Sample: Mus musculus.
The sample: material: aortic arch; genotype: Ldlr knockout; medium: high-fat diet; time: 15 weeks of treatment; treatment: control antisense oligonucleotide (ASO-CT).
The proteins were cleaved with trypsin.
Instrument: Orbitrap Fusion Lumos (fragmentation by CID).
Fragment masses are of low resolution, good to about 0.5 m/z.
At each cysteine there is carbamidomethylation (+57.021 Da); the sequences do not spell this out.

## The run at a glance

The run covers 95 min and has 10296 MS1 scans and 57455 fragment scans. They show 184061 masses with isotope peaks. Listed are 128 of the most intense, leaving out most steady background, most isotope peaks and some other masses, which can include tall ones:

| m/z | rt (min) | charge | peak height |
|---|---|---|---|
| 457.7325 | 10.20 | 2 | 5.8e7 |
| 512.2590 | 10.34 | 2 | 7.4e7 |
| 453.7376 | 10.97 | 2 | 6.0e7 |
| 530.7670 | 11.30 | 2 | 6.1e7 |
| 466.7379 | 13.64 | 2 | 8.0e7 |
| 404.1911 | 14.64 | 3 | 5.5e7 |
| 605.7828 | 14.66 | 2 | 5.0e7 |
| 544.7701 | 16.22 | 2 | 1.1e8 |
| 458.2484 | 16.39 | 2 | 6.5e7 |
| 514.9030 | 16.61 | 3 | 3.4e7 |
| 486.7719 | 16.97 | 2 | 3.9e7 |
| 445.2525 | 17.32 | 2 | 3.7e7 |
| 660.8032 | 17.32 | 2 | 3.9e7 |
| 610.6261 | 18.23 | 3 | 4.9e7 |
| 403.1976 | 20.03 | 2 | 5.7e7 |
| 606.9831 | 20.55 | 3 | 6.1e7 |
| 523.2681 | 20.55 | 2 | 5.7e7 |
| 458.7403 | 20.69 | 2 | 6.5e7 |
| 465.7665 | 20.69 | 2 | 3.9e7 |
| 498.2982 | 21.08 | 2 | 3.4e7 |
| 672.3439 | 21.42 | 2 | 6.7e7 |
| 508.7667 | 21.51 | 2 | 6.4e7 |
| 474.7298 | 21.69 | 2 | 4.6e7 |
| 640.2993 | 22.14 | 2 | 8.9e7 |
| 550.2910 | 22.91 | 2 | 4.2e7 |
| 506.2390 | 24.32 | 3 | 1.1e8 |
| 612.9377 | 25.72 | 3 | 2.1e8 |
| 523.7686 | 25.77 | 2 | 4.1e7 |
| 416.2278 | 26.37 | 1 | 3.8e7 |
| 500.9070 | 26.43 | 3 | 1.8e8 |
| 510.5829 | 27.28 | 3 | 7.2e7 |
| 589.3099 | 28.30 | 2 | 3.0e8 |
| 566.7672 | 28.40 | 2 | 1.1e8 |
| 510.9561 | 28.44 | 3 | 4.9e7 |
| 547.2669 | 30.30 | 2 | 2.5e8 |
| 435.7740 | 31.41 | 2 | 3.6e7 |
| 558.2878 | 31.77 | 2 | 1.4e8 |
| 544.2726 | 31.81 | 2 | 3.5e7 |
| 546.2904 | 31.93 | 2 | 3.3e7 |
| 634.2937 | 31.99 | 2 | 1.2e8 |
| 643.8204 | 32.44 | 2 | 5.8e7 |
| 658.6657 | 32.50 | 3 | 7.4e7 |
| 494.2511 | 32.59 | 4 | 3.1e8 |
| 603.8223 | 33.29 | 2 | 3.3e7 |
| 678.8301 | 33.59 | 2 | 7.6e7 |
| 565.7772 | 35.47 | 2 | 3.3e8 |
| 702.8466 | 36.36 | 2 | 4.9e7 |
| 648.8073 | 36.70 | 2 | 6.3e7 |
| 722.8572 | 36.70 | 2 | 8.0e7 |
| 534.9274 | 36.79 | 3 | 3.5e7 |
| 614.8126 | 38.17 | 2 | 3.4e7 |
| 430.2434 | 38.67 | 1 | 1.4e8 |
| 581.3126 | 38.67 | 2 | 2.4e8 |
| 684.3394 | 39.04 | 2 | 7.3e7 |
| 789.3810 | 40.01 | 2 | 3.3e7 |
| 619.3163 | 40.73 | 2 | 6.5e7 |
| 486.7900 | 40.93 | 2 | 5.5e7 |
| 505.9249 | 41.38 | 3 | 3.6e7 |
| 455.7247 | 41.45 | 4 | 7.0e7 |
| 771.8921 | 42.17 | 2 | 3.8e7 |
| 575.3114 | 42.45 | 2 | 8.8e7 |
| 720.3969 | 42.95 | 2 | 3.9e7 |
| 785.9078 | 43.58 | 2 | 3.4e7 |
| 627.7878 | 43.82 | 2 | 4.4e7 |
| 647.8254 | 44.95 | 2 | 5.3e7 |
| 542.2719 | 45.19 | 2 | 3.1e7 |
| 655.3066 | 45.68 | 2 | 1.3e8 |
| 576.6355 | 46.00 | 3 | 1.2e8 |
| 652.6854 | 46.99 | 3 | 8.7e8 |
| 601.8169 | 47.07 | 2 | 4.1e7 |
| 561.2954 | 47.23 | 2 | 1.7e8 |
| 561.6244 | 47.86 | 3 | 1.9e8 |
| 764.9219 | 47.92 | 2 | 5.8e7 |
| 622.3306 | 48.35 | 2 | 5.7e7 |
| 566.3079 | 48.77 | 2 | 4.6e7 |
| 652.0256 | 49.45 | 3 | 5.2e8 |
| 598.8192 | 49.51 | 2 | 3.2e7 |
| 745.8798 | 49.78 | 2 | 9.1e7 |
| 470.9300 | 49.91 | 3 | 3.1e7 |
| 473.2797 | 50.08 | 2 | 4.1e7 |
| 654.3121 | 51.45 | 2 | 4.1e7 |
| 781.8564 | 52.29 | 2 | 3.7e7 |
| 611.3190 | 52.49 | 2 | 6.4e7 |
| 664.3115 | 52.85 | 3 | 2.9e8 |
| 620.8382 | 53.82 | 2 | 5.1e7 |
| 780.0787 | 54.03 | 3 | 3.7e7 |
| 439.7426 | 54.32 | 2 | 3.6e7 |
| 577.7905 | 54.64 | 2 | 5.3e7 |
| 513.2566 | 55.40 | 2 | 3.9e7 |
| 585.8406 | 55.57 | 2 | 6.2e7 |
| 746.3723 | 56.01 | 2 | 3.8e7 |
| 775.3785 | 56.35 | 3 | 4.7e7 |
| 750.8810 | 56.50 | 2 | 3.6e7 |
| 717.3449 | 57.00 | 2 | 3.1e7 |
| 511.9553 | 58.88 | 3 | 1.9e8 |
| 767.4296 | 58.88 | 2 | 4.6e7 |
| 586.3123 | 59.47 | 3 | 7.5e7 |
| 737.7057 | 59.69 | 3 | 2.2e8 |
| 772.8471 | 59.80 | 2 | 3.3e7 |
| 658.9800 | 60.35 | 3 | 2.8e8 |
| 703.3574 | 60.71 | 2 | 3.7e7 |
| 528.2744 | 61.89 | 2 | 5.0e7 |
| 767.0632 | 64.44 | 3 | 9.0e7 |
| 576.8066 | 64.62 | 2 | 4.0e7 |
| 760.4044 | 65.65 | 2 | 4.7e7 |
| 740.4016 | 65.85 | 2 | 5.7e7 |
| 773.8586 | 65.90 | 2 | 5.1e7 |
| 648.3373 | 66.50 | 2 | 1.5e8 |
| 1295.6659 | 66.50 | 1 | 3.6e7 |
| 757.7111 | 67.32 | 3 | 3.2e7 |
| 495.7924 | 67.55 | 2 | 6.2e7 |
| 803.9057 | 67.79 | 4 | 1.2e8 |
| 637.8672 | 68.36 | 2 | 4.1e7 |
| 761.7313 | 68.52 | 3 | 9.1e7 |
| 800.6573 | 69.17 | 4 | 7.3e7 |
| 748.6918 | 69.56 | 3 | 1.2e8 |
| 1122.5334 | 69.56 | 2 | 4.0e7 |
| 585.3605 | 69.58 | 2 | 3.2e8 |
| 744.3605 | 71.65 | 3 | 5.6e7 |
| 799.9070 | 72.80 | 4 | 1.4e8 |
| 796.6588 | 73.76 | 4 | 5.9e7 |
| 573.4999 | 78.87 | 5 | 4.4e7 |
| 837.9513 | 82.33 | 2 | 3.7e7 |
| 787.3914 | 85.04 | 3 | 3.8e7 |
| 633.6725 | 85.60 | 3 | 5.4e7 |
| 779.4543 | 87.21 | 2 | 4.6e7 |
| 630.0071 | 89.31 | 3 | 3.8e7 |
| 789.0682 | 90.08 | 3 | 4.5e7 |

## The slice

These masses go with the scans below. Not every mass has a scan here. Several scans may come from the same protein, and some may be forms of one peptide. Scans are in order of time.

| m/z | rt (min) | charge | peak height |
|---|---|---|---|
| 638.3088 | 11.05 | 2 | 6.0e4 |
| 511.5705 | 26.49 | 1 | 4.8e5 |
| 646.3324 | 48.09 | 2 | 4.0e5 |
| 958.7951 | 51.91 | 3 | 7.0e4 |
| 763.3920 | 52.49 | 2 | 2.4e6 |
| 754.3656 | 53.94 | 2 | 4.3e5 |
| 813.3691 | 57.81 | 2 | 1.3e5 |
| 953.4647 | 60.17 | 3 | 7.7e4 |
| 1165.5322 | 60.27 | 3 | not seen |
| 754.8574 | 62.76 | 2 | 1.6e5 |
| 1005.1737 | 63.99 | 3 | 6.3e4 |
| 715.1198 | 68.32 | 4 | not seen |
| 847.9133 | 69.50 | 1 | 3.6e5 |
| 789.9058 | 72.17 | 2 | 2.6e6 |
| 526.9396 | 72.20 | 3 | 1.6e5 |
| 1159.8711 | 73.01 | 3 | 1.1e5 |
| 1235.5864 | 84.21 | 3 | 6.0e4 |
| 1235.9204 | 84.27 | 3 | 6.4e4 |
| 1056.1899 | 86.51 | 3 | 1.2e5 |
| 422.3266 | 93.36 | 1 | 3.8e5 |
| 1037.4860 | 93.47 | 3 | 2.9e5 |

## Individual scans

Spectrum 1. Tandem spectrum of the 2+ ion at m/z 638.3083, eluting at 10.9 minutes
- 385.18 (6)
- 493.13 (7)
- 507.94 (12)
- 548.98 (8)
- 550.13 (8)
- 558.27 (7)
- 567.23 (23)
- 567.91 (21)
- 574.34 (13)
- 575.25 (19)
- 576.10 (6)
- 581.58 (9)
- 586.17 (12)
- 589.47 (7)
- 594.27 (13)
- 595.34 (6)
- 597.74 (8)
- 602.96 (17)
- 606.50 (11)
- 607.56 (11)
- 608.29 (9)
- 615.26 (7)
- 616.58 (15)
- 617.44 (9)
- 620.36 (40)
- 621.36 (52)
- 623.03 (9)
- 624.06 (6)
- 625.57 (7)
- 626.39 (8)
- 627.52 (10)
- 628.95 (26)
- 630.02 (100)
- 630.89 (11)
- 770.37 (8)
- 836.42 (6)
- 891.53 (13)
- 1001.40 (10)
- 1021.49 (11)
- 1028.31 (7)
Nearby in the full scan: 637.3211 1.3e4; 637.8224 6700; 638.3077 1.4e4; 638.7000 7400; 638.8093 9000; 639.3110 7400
Matched peaks: 891.53 [y7] | 567.23 [y9 2+] | 602.96 [y10 2+] | 385.18 [b4] | 770.37 [b7] | 1028.31 [b9] | 558.27 [y9-H2O 2+]
Leading candidate: AALEQQEEETK, near certain, 99%

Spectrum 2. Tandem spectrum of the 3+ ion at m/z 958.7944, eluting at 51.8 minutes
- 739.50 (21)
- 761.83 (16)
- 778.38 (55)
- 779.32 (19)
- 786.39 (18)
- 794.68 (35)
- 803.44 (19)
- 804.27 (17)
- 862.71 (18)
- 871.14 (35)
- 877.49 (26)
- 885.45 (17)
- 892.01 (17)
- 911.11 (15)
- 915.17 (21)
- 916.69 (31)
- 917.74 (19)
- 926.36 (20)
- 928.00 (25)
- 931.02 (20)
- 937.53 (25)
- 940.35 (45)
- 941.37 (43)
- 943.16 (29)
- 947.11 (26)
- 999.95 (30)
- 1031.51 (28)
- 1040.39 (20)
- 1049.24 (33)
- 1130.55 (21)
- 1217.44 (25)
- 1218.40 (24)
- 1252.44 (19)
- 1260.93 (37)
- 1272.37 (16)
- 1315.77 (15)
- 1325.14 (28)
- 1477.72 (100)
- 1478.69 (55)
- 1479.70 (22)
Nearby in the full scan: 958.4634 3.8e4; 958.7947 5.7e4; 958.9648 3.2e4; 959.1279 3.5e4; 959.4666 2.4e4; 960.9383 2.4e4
Matched peaks: 778.38 [y7] | 877.49 [y8] | 1252.44 [y11] | 916.69 [y16 2+] | 1031.51 [y18 2+] | 1217.44 [y21 2+] | 1260.93 [y22 2+] | 761.83 [b13 2+] | 885.45 [b15 2+] | 943.16 [b16 2+] | 999.95 [b17 2+] | 1049.24 [b18 2+] | 1315.77 [y23-H2O 2+] | 779.32 [y7 isotope]
Leading candidate: LIQSEEINDTHIQTM(ox)DLVSQETGEK, very likely, 90%

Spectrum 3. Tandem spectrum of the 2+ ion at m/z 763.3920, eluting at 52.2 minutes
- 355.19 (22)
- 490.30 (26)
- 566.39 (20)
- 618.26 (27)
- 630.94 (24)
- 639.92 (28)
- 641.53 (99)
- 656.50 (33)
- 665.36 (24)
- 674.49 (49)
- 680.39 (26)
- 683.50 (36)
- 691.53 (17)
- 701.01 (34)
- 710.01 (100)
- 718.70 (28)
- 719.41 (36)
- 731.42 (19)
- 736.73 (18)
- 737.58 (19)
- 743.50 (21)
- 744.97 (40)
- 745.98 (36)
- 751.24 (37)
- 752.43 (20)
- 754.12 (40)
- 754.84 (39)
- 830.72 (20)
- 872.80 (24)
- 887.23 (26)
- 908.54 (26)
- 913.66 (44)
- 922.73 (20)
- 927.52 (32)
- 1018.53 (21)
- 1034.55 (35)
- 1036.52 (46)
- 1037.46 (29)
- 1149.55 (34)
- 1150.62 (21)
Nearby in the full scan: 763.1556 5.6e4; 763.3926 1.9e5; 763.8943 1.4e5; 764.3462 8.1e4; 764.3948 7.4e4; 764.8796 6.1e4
Matched peaks: 490.30 [y5] | 618.26 [y6] | 731.42 [y7] | 927.52 [y9] | 641.53 [y12 2+] | 908.54 [b8] | 1036.52 [b9] | 1149.55 [b10] | 639.92 [b11 2+] | 683.50 [b12 2+] | 1018.53 [b9-H2O] | 754.12 [p-H2O 2+] | 1037.46 [b9 isotope] | 1150.62 [b10 isotope]
Leading candidate: EDPEKPVLQIESAA, near certain, 99%

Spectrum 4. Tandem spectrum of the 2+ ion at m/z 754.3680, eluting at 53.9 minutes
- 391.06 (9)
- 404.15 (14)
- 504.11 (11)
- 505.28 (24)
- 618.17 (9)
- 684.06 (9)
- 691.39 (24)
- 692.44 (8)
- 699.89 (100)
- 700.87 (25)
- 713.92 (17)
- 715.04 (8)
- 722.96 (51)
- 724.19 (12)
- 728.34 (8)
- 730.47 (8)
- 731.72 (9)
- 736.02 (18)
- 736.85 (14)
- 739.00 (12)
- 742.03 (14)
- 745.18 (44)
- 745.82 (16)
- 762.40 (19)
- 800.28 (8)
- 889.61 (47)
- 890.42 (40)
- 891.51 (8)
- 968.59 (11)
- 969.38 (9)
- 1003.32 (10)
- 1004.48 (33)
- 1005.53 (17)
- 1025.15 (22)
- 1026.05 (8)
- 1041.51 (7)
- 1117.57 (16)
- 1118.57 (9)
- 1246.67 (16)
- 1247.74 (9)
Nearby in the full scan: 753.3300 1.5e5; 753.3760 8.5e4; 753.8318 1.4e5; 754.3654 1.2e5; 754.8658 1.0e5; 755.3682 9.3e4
Matched peaks: 404.15 [y4] | 505.28 [y5] | 691.39 [y6] | 762.40 [y7] | 890.42 [y8] | 1004.48 [y9] | 1117.57 [y10] | 1246.67 [y11] | 391.06 [b3] | 504.11 [b4] | 618.17 [b5] | 1003.32 [b8] | 728.34 [b6-H2O] | 800.28 [b7-NH3] | 745.18 [p-H2O 2+] | 692.44 [y6 isotope] | 891.51 [y8 isotope] | 1005.53 [y9 isotope] | 1118.57 [y10 isotope] | 1247.74 [y11 isotope]
Leading candidate: CTELNQAWTSLGK, near certain, 99%

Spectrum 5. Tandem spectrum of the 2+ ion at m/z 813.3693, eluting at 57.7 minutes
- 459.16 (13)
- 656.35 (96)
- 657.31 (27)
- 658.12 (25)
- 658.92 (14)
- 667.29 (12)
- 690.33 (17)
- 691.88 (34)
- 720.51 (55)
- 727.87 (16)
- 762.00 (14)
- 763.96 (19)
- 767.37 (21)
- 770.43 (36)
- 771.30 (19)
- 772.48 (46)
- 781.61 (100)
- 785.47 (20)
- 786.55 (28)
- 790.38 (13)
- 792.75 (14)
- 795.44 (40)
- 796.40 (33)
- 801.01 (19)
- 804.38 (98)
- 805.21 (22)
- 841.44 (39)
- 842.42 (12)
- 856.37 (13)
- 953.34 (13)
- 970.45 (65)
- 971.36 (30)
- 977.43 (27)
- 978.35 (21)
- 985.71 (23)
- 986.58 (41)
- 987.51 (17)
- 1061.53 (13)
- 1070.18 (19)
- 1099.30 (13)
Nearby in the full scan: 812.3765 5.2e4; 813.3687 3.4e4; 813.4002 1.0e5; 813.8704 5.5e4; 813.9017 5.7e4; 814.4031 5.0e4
Matched peaks: 459.16 [y3] | 977.43 [y7] | 667.29 [y10 2+] | 804.38 [p-H2O 2+]
Leading candidate: EYQDIEEM(ox)IFHR, very likely, 90%

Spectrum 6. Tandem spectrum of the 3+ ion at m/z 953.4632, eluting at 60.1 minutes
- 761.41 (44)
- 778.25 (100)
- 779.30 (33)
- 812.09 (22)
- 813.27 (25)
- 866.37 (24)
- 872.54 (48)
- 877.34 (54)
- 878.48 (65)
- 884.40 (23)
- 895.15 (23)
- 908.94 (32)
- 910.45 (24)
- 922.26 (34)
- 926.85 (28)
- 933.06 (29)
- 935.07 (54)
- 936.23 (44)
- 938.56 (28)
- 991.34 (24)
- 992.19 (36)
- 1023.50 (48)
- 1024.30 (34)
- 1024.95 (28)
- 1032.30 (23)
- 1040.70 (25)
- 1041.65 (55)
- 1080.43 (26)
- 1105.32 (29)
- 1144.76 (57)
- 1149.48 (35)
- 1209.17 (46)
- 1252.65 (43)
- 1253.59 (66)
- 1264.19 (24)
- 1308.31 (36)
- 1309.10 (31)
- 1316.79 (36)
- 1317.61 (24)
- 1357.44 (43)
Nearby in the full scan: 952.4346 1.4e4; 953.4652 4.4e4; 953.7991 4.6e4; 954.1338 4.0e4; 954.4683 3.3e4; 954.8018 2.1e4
Relative to scan 2, the neutral mass is about 15.99 Da lighter. Recurring here: that scan's b13 2+, y7 and y8. Shifted by that mass, divided by the ion's charge: that scan's b16 2+ to 935.07, y16 2+ to 908.94, y18 2+ to 1023.50, y21 2+ to 1209.17, y22 2+ to 1252.65.
Matched peaks: 778.25 [y7] | 877.34 [y8] | 1105.32 [y10] | 908.94 [y16 2+] | 1023.50 [y18 2+] | 1080.43 [y19 2+] | 1144.76 [y20 2+] | 1209.17 [y21 2+] | 1252.65 [y22 2+] | 1316.79 [y23 2+] | 813.27 [b7] | 761.41 [b13 2+] | 812.09 [b14 2+] | 935.07 [b16 2+] | 991.34 [b17 2+] | 910.45 [b8-NH3] | 779.30 [y7 isotope]
Leading candidate: LIQSEEINDTHIQTMDLVSQETGEK, near certain, 99%

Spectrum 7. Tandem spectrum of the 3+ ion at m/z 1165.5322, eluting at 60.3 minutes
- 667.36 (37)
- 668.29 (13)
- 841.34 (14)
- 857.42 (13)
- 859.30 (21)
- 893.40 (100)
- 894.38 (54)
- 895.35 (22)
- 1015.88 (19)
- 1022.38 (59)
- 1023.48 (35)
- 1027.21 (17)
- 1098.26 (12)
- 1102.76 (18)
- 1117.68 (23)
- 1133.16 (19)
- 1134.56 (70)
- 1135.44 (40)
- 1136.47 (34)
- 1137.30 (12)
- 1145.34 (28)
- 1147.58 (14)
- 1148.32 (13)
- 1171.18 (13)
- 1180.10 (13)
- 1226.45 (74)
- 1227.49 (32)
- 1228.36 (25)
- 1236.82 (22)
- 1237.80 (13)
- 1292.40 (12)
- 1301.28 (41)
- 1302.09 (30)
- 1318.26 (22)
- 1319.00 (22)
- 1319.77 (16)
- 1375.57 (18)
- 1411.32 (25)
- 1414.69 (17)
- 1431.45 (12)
Matched peaks: 667.36 [y6] | 893.40 [y8] | 1022.38 [y9] | 1134.56 [y20 2+] | 1318.26 [y24 2+] | 859.30 [b9] | 1098.26 [b12] | 1226.45 [b13] | 1180.10 [b23 2+] | 1236.82 [b24 2+] | 1301.28 [b25 2+] | 841.34 [b9-H2O] | 1171.18 [b23-H2O 2+] | 668.29 [y6 isotope] | 894.38 [y8 isotope] | 1023.48 [y9 isotope] | 1227.49 [b13 isotope]
Leading candidate: SSEGPSEGQPAAQPEM(ox)ESELETALEPEPPQPTK at M+1, likely, 80%; else SSEGPSEGQPAAQP(ox)EMESELETALEPEPPQPTK at M+1, long shot, 5%
The peaks do not settle the modification site.

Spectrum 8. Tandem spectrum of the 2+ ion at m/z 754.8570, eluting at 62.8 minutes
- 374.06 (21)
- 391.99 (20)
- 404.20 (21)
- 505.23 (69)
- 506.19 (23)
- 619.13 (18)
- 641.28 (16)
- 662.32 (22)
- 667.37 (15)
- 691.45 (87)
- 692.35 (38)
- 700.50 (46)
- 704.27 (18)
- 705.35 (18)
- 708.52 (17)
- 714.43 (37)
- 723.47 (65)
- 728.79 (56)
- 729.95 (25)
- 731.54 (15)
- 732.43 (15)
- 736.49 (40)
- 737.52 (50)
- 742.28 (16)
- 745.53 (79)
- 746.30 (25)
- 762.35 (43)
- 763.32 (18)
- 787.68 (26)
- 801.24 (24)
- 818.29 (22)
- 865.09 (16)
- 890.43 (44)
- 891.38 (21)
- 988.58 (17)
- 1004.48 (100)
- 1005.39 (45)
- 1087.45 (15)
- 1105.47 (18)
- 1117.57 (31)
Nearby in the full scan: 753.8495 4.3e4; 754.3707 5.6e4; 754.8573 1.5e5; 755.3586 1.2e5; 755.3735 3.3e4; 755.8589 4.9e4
Relative to scan 4, the neutral mass is about 0.98 Da heavier. Recurring here: that scan's y4, y5, y6, y7 and y8.
Matched peaks: 404.20 [y4] | 505.23 [y5] | 691.45 [y6] | 762.35 [y7] | 890.43 [y8] | 619.13 [b5] | 818.29 [b7] | 1004.48 [b8] | 1105.47 [b9] | 801.24 [b7-NH3] | 1087.45 [b9-H2O] | 745.53 [p-H2O 2+] | 506.19 [y5 isotope] | 692.35 [y6 isotope] | 763.32 [y7 isotope] | 891.38 [y8 isotope]
Leading candidate: CTELN(deam)QAWTSLGK, likely, 80%; else CTELNQ(deam)AWTSLGK, long shot, 5%
The peaks do not settle the modification site.

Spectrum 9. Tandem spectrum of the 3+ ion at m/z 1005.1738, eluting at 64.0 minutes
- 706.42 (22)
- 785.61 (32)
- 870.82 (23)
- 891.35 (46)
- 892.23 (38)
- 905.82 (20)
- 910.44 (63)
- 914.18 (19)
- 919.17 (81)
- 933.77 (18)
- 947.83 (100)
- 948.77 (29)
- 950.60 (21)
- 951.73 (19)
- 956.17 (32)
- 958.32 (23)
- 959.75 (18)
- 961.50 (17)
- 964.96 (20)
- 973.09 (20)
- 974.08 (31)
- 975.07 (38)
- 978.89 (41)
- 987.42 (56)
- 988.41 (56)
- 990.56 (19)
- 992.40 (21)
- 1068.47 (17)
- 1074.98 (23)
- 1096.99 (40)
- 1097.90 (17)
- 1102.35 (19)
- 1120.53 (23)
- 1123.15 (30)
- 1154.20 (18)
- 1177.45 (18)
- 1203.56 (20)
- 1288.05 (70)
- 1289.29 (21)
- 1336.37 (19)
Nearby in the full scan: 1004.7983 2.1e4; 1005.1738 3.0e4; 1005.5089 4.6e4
Matched peaks: 706.42 [y6] | 785.61 [y15 2+] | 870.82 [y17 2+] | 919.17 [y18 2+] | 947.83 [y19 2+] | 1068.47 [y21 2+] | 1096.99 [y22 2+] | 1154.20 [y23 2+] | 1288.05 [y26 2+] | 1336.37 [y27 2+] | 891.35 [y27 3+] | 992.40 [b11] | 1120.53 [b12] | 1177.45 [b13]
Leading candidate: GLDGPP(ox)GPDGLQGPP(ox)GPP(ox)GTTSVAHGFLITR, long shot, 30%; else something else, likely, 70%

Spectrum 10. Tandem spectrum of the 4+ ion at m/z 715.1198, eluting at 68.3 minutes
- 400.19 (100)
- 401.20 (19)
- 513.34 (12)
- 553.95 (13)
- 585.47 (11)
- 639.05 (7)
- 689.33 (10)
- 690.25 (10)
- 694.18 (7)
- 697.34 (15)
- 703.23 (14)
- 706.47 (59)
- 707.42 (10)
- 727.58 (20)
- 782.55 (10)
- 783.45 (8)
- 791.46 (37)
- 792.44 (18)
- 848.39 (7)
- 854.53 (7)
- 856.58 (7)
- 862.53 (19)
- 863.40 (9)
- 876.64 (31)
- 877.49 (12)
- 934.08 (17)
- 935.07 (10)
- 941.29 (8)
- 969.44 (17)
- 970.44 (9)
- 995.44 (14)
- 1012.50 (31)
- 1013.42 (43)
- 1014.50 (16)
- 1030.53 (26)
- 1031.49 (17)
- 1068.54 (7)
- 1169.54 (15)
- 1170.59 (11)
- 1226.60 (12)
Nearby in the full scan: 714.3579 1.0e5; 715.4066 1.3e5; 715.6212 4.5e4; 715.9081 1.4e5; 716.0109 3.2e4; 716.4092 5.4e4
Matched peaks: 848.39 [y15 2+] | 876.64 [y16 2+] | 934.08 [y17 2+] | 862.53 [b9] | 553.95 [b11 2+] | 639.05 [b13 2+] | 703.23 [b14 2+] | 782.55 [y14-H2O 2+] | 727.58 [y13 2+ or y20 3+] | 791.46 [b8 or y14 2+] | 1226.60 [y11-NH3 or y23 2+] | 863.40 [b9 isotope]
Leading candidate: VVHAVDGIAEN(deam)GIQPLSSSEVDELIHK, likely, 70%; else something else, long shot, 30%

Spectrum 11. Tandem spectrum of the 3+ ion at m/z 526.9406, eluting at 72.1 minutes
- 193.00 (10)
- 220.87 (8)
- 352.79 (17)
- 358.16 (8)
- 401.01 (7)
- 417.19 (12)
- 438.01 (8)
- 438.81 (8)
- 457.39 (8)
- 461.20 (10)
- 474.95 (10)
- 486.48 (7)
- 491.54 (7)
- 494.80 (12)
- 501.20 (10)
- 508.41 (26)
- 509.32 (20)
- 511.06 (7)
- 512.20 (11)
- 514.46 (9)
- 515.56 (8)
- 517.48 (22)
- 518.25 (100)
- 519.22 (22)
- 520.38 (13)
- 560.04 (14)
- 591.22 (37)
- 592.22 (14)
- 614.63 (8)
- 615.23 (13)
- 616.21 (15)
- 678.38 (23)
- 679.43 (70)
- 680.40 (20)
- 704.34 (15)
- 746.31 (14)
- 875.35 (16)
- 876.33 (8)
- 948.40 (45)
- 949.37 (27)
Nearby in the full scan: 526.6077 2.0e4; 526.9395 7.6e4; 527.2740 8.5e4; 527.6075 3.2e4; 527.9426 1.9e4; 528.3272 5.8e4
Matched peaks: 461.20 [y4] | 518.25 [y5] | 746.31 [y7] | 875.35 [y8] | 438.01 [y8 2+] | 494.80 [y9 2+] | 591.22 [b5] | 704.34 [b6] | 352.79 [b6 2+] | 417.19 [b7 2+] | 948.40 [b8] | 474.95 [b8 2+] | 560.04 [b10 2+] | 501.20 [y5-NH3] | 615.23 [b11-H2O 2+] | 519.22 [y5 isotope] | 592.22 [b5 isotope] | 876.33 [y8 isotope] | 949.37 [b8 isotope]
Leading candidate: YTLNVLEDLGEGQK, very likely, 90%

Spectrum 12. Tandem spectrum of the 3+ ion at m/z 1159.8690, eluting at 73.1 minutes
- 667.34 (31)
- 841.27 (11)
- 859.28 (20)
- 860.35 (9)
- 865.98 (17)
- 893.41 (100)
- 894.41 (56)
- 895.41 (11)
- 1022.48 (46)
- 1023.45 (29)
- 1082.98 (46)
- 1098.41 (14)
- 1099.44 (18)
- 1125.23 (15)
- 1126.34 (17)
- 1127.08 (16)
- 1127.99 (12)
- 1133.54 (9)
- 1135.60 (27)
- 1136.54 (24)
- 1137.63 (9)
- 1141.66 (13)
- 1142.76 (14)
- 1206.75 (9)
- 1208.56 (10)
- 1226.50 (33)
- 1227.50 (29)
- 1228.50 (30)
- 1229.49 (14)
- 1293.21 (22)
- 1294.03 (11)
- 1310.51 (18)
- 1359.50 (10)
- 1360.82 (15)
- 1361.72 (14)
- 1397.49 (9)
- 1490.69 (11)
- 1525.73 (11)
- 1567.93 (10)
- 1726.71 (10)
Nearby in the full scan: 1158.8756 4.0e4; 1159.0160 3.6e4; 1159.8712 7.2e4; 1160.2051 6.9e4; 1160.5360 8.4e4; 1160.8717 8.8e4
Matched peaks: 667.34 [y6] | 893.41 [y8] | 1022.48 [y9] | 1135.60 [y10] | 1126.34 [y20 2+] | 1310.51 [y24 2+] | 859.28 [b9] | 1098.41 [b12] | 1226.50 [b13] | 1228.50 [b24 2+] | 1293.21 [b25 2+] | 841.27 [b9-H2O] | 1208.56 [b13-H2O] | 860.35 [b9 isotope] | 894.41 [y8 isotope] | 1023.45 [y9 isotope] | 1227.50 [b13 isotope]
Leading candidate: SSEGPSEGQPAAQPEMESELETALEPEPPQPTK, very likely, 90%

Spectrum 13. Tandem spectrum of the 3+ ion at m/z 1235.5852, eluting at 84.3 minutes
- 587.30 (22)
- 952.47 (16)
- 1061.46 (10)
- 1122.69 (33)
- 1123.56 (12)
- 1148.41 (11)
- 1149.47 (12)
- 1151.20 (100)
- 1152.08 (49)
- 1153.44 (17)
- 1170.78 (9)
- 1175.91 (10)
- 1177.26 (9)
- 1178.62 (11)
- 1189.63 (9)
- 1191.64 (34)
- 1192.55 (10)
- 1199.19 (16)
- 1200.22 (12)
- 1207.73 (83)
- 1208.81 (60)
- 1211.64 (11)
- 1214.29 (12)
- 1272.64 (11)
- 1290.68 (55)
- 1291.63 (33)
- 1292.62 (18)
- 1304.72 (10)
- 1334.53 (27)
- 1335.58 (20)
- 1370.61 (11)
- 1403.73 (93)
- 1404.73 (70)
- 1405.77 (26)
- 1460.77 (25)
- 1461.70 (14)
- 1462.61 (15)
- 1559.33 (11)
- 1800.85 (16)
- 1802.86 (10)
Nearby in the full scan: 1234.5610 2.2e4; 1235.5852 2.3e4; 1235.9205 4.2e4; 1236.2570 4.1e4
Matched peaks: 587.30 [y5] | 1061.46 [y9] | 1148.41 [y10] | 1334.53 [y12] | 952.47 [y17 2+] | 1122.69 [y20 2+] | 1151.20 [y21 2+] | 1207.73 [y22 2+] | 1802.86 [y33 2+] | 1191.64 [b11] | 1290.68 [b12] | 1403.73 [b13] | 1460.77 [b14] | 1800.85 [b17] | 1214.29 [b23 2+] | 1559.33 [b29 2+] | 1304.72 [y24-H2O 2+] | 1272.64 [b12-H2O] | 1192.55 [b11 isotope] | 1291.63 [b12 isotope] | 1335.58 [y12 isotope] | 1404.73 [b13 isotope] | 1461.70 [b14 isotope]
Leading candidate: VPELLGPEDQLVLGPDQPEDEVGESSEEEPVESR at M+1, very likely, 90%

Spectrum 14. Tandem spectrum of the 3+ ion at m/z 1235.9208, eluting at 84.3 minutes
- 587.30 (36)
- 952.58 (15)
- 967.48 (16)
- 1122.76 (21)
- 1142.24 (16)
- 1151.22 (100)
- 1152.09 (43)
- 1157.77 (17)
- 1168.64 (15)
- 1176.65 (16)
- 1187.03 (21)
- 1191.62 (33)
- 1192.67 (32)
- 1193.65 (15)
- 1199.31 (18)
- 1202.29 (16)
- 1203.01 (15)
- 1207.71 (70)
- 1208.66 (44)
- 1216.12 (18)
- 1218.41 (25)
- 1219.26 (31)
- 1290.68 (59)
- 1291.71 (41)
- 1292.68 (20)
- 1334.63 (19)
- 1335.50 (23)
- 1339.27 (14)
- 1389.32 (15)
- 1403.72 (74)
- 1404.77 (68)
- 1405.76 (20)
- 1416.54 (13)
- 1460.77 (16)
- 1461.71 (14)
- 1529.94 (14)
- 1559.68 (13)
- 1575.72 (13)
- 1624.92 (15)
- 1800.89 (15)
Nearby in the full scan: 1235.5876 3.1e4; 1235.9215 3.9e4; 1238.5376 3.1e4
Matched peaks: 587.30 [y5] | 1334.63 [y12] | 952.58 [y17 2+] | 1122.76 [y20 2+] | 1151.22 [y21 2+] | 1207.71 [y22 2+] | 1191.62 [b11] | 1290.68 [b12] | 1403.72 [b13] | 1460.77 [b14] | 1800.89 [b17] | 1559.68 [b29 2+] | 1416.54 [y13-NH3] | 1176.65 [b22-H2O 2+] | 1529.94 [a15] | 1291.71 [b12 isotope] | 1404.77 [b13 isotope] | 1461.71 [b14 isotope]
Leading candidate: VPELLGPEDQLVLGPDQPEDEVGESSEEEPVESR at M+2, toss-up, 60%; else something else, toss-up, 40%

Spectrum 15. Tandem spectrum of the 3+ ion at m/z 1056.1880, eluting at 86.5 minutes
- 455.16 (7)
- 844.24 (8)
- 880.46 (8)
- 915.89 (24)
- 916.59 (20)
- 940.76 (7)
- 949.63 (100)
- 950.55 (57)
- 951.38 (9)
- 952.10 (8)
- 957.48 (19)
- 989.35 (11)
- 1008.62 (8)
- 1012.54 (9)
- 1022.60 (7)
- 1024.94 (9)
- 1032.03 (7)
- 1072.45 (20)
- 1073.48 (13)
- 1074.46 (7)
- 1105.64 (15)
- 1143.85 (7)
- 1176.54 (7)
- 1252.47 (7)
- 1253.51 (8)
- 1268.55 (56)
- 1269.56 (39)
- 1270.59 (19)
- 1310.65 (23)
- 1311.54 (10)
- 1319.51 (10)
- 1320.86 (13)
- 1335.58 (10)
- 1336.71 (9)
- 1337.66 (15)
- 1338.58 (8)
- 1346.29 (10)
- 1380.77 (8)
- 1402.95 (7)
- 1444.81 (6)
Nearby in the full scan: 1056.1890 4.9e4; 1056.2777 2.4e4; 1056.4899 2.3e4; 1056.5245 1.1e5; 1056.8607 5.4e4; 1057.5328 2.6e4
Matched peaks: 880.46 [y7] | 949.63 [y17 2+] | 844.24 [b7] | 957.48 [b8] | 1072.45 [b9] | 1268.55 [b11] | 1143.85 [b21 2+] | 1320.86 [b24 2+] | 455.16 [b4-NH3] | 1337.66 [a12] | 1073.48 [b9 isotope] | 1269.56 [b11 isotope]
Leading candidate: DRAEWADIDPVPQNDGPNPVVQIIYSEK at M+1, long shot, 20%; else DRAEWADIDPVPQNDGPN(deam)PVVQIIYSEK, long shot, 15%; else DRAEWADIDPVPQN(deam)DGPNPVVQIIYSEK, long shot, 5%; else DRAEWADIDPVPQNDGPNPVVQ(deam)IIYSEK, long shot, 5%; else something else, toss-up, 55%

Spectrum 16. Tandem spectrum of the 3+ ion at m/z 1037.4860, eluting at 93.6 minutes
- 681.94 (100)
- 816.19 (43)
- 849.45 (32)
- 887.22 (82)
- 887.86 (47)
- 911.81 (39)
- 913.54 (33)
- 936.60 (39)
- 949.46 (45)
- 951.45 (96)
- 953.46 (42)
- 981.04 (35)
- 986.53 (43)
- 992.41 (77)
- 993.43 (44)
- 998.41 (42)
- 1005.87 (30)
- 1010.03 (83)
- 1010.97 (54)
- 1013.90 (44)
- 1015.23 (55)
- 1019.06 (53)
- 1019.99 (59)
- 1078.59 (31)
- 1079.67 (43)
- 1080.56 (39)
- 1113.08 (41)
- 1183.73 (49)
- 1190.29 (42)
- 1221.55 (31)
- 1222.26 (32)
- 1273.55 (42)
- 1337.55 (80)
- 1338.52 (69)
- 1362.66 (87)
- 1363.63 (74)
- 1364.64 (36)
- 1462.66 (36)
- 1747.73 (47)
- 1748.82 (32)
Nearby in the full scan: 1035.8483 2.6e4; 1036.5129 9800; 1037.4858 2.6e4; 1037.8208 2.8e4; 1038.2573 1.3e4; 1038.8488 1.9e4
Matched peaks: 951.45 [y7] | 1079.67 [y8] | 1362.66 [y10] | 681.94 [y10 2+] | 887.22 [y14 2+] | 936.60 [y15 2+] | 1010.03 [y16 2+] | 1337.55 [b11] | 1747.73 [b15] | 1338.52 [b11 isotope] | 1363.63 [y10 isotope] | 1748.82 [b15 isotope]
Leading candidate: NWAWAEDM(ox)AFVPTIVPWQPEYQMQR at M+1, very likely, 85%; else N(deam)WAWAEDM(ox)AFVPTIVPWQPEYQMQR, long shot, 5%
The 1 Da shift has two readings: isotope or deamidation.

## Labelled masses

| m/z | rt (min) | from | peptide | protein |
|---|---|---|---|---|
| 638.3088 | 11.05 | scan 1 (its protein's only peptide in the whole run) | AALEQQEEETK | Kank4 (rests on one peptide) |
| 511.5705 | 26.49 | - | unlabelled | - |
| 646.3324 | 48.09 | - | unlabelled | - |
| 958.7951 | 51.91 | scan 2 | LIQSEEINDTHIQTM(ox)DLVSQETGEK | Slk |
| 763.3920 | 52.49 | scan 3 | EDPEKPVLQIESAA | Cavin3 |
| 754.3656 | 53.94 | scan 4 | CTELNQAWTSLGK | Sptan1 |
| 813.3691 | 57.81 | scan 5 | EYQDIEEM(ox)IFHR | Aoc3 |
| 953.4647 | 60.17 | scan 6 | LIQSEEINDTHIQTMDLVSQETGEK | Slk |
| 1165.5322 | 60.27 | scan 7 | SSEGPSEGQPAAQPEM(ox)ESELETALEPEPPQPTK at M+1 (site uncertain) | Cavin3 |
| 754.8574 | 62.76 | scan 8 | CTELN(deam)QAWTSLGK (site uncertain) | Sptan1 |
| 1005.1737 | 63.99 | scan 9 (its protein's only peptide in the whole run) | GLDGPP(ox)GPDGLQGPP(ox)GPP(ox)GTTSVAHGFLITR (only a guess) | Col4a5, if the peptide is right (rests on one peptide) |
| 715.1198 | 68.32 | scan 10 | VVHAVDGIAEN(deam)GIQPLSSSEVDELIHK (uncertain) | Palm, if the peptide is right |
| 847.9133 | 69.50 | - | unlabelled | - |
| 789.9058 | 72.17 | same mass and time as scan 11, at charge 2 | YTLNVLEDLGEGQK | Pls3 |
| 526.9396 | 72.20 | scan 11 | YTLNVLEDLGEGQK | Pls3 |
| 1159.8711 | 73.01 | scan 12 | SSEGPSEGQPAAQPEMESELETALEPEPPQPTK | Cavin3 |
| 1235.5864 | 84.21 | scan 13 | VPELLGPEDQLVLGPDQPEDEVGESSEEEPVESR at M+1 | Cavin3 |
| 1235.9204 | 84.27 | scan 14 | VPELLGPEDQLVLGPDQPEDEVGESSEEEPVESR at M+2 (uncertain) | Cavin3, if the peptide is right |
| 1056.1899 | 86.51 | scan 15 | DRAEWADIDPVPQNDGPNPVVQIIYSEK at M+1 (only a guess) | Fnta, if the peptide is right |
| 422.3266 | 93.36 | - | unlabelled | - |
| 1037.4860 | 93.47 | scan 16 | NWAWAEDM(ox)AFVPTIVPWQPEYQMQR at M+1 | Aoc3 |

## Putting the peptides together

- Scans 3, 7, 12 and 13: 3 peptides of Caveolae-associated protein 3 (Cavin3, Q91VJ2). These scans cover residues 141-174 and 214-260 of its 260 residues. Scan 14 may belong here too.
- Scans 5 and 16: 2 peptides of Amine oxidase [copper-containing] 3 (Aoc3, O70423). These scans cover residues 175-186 and 537-561 of its 765 residues.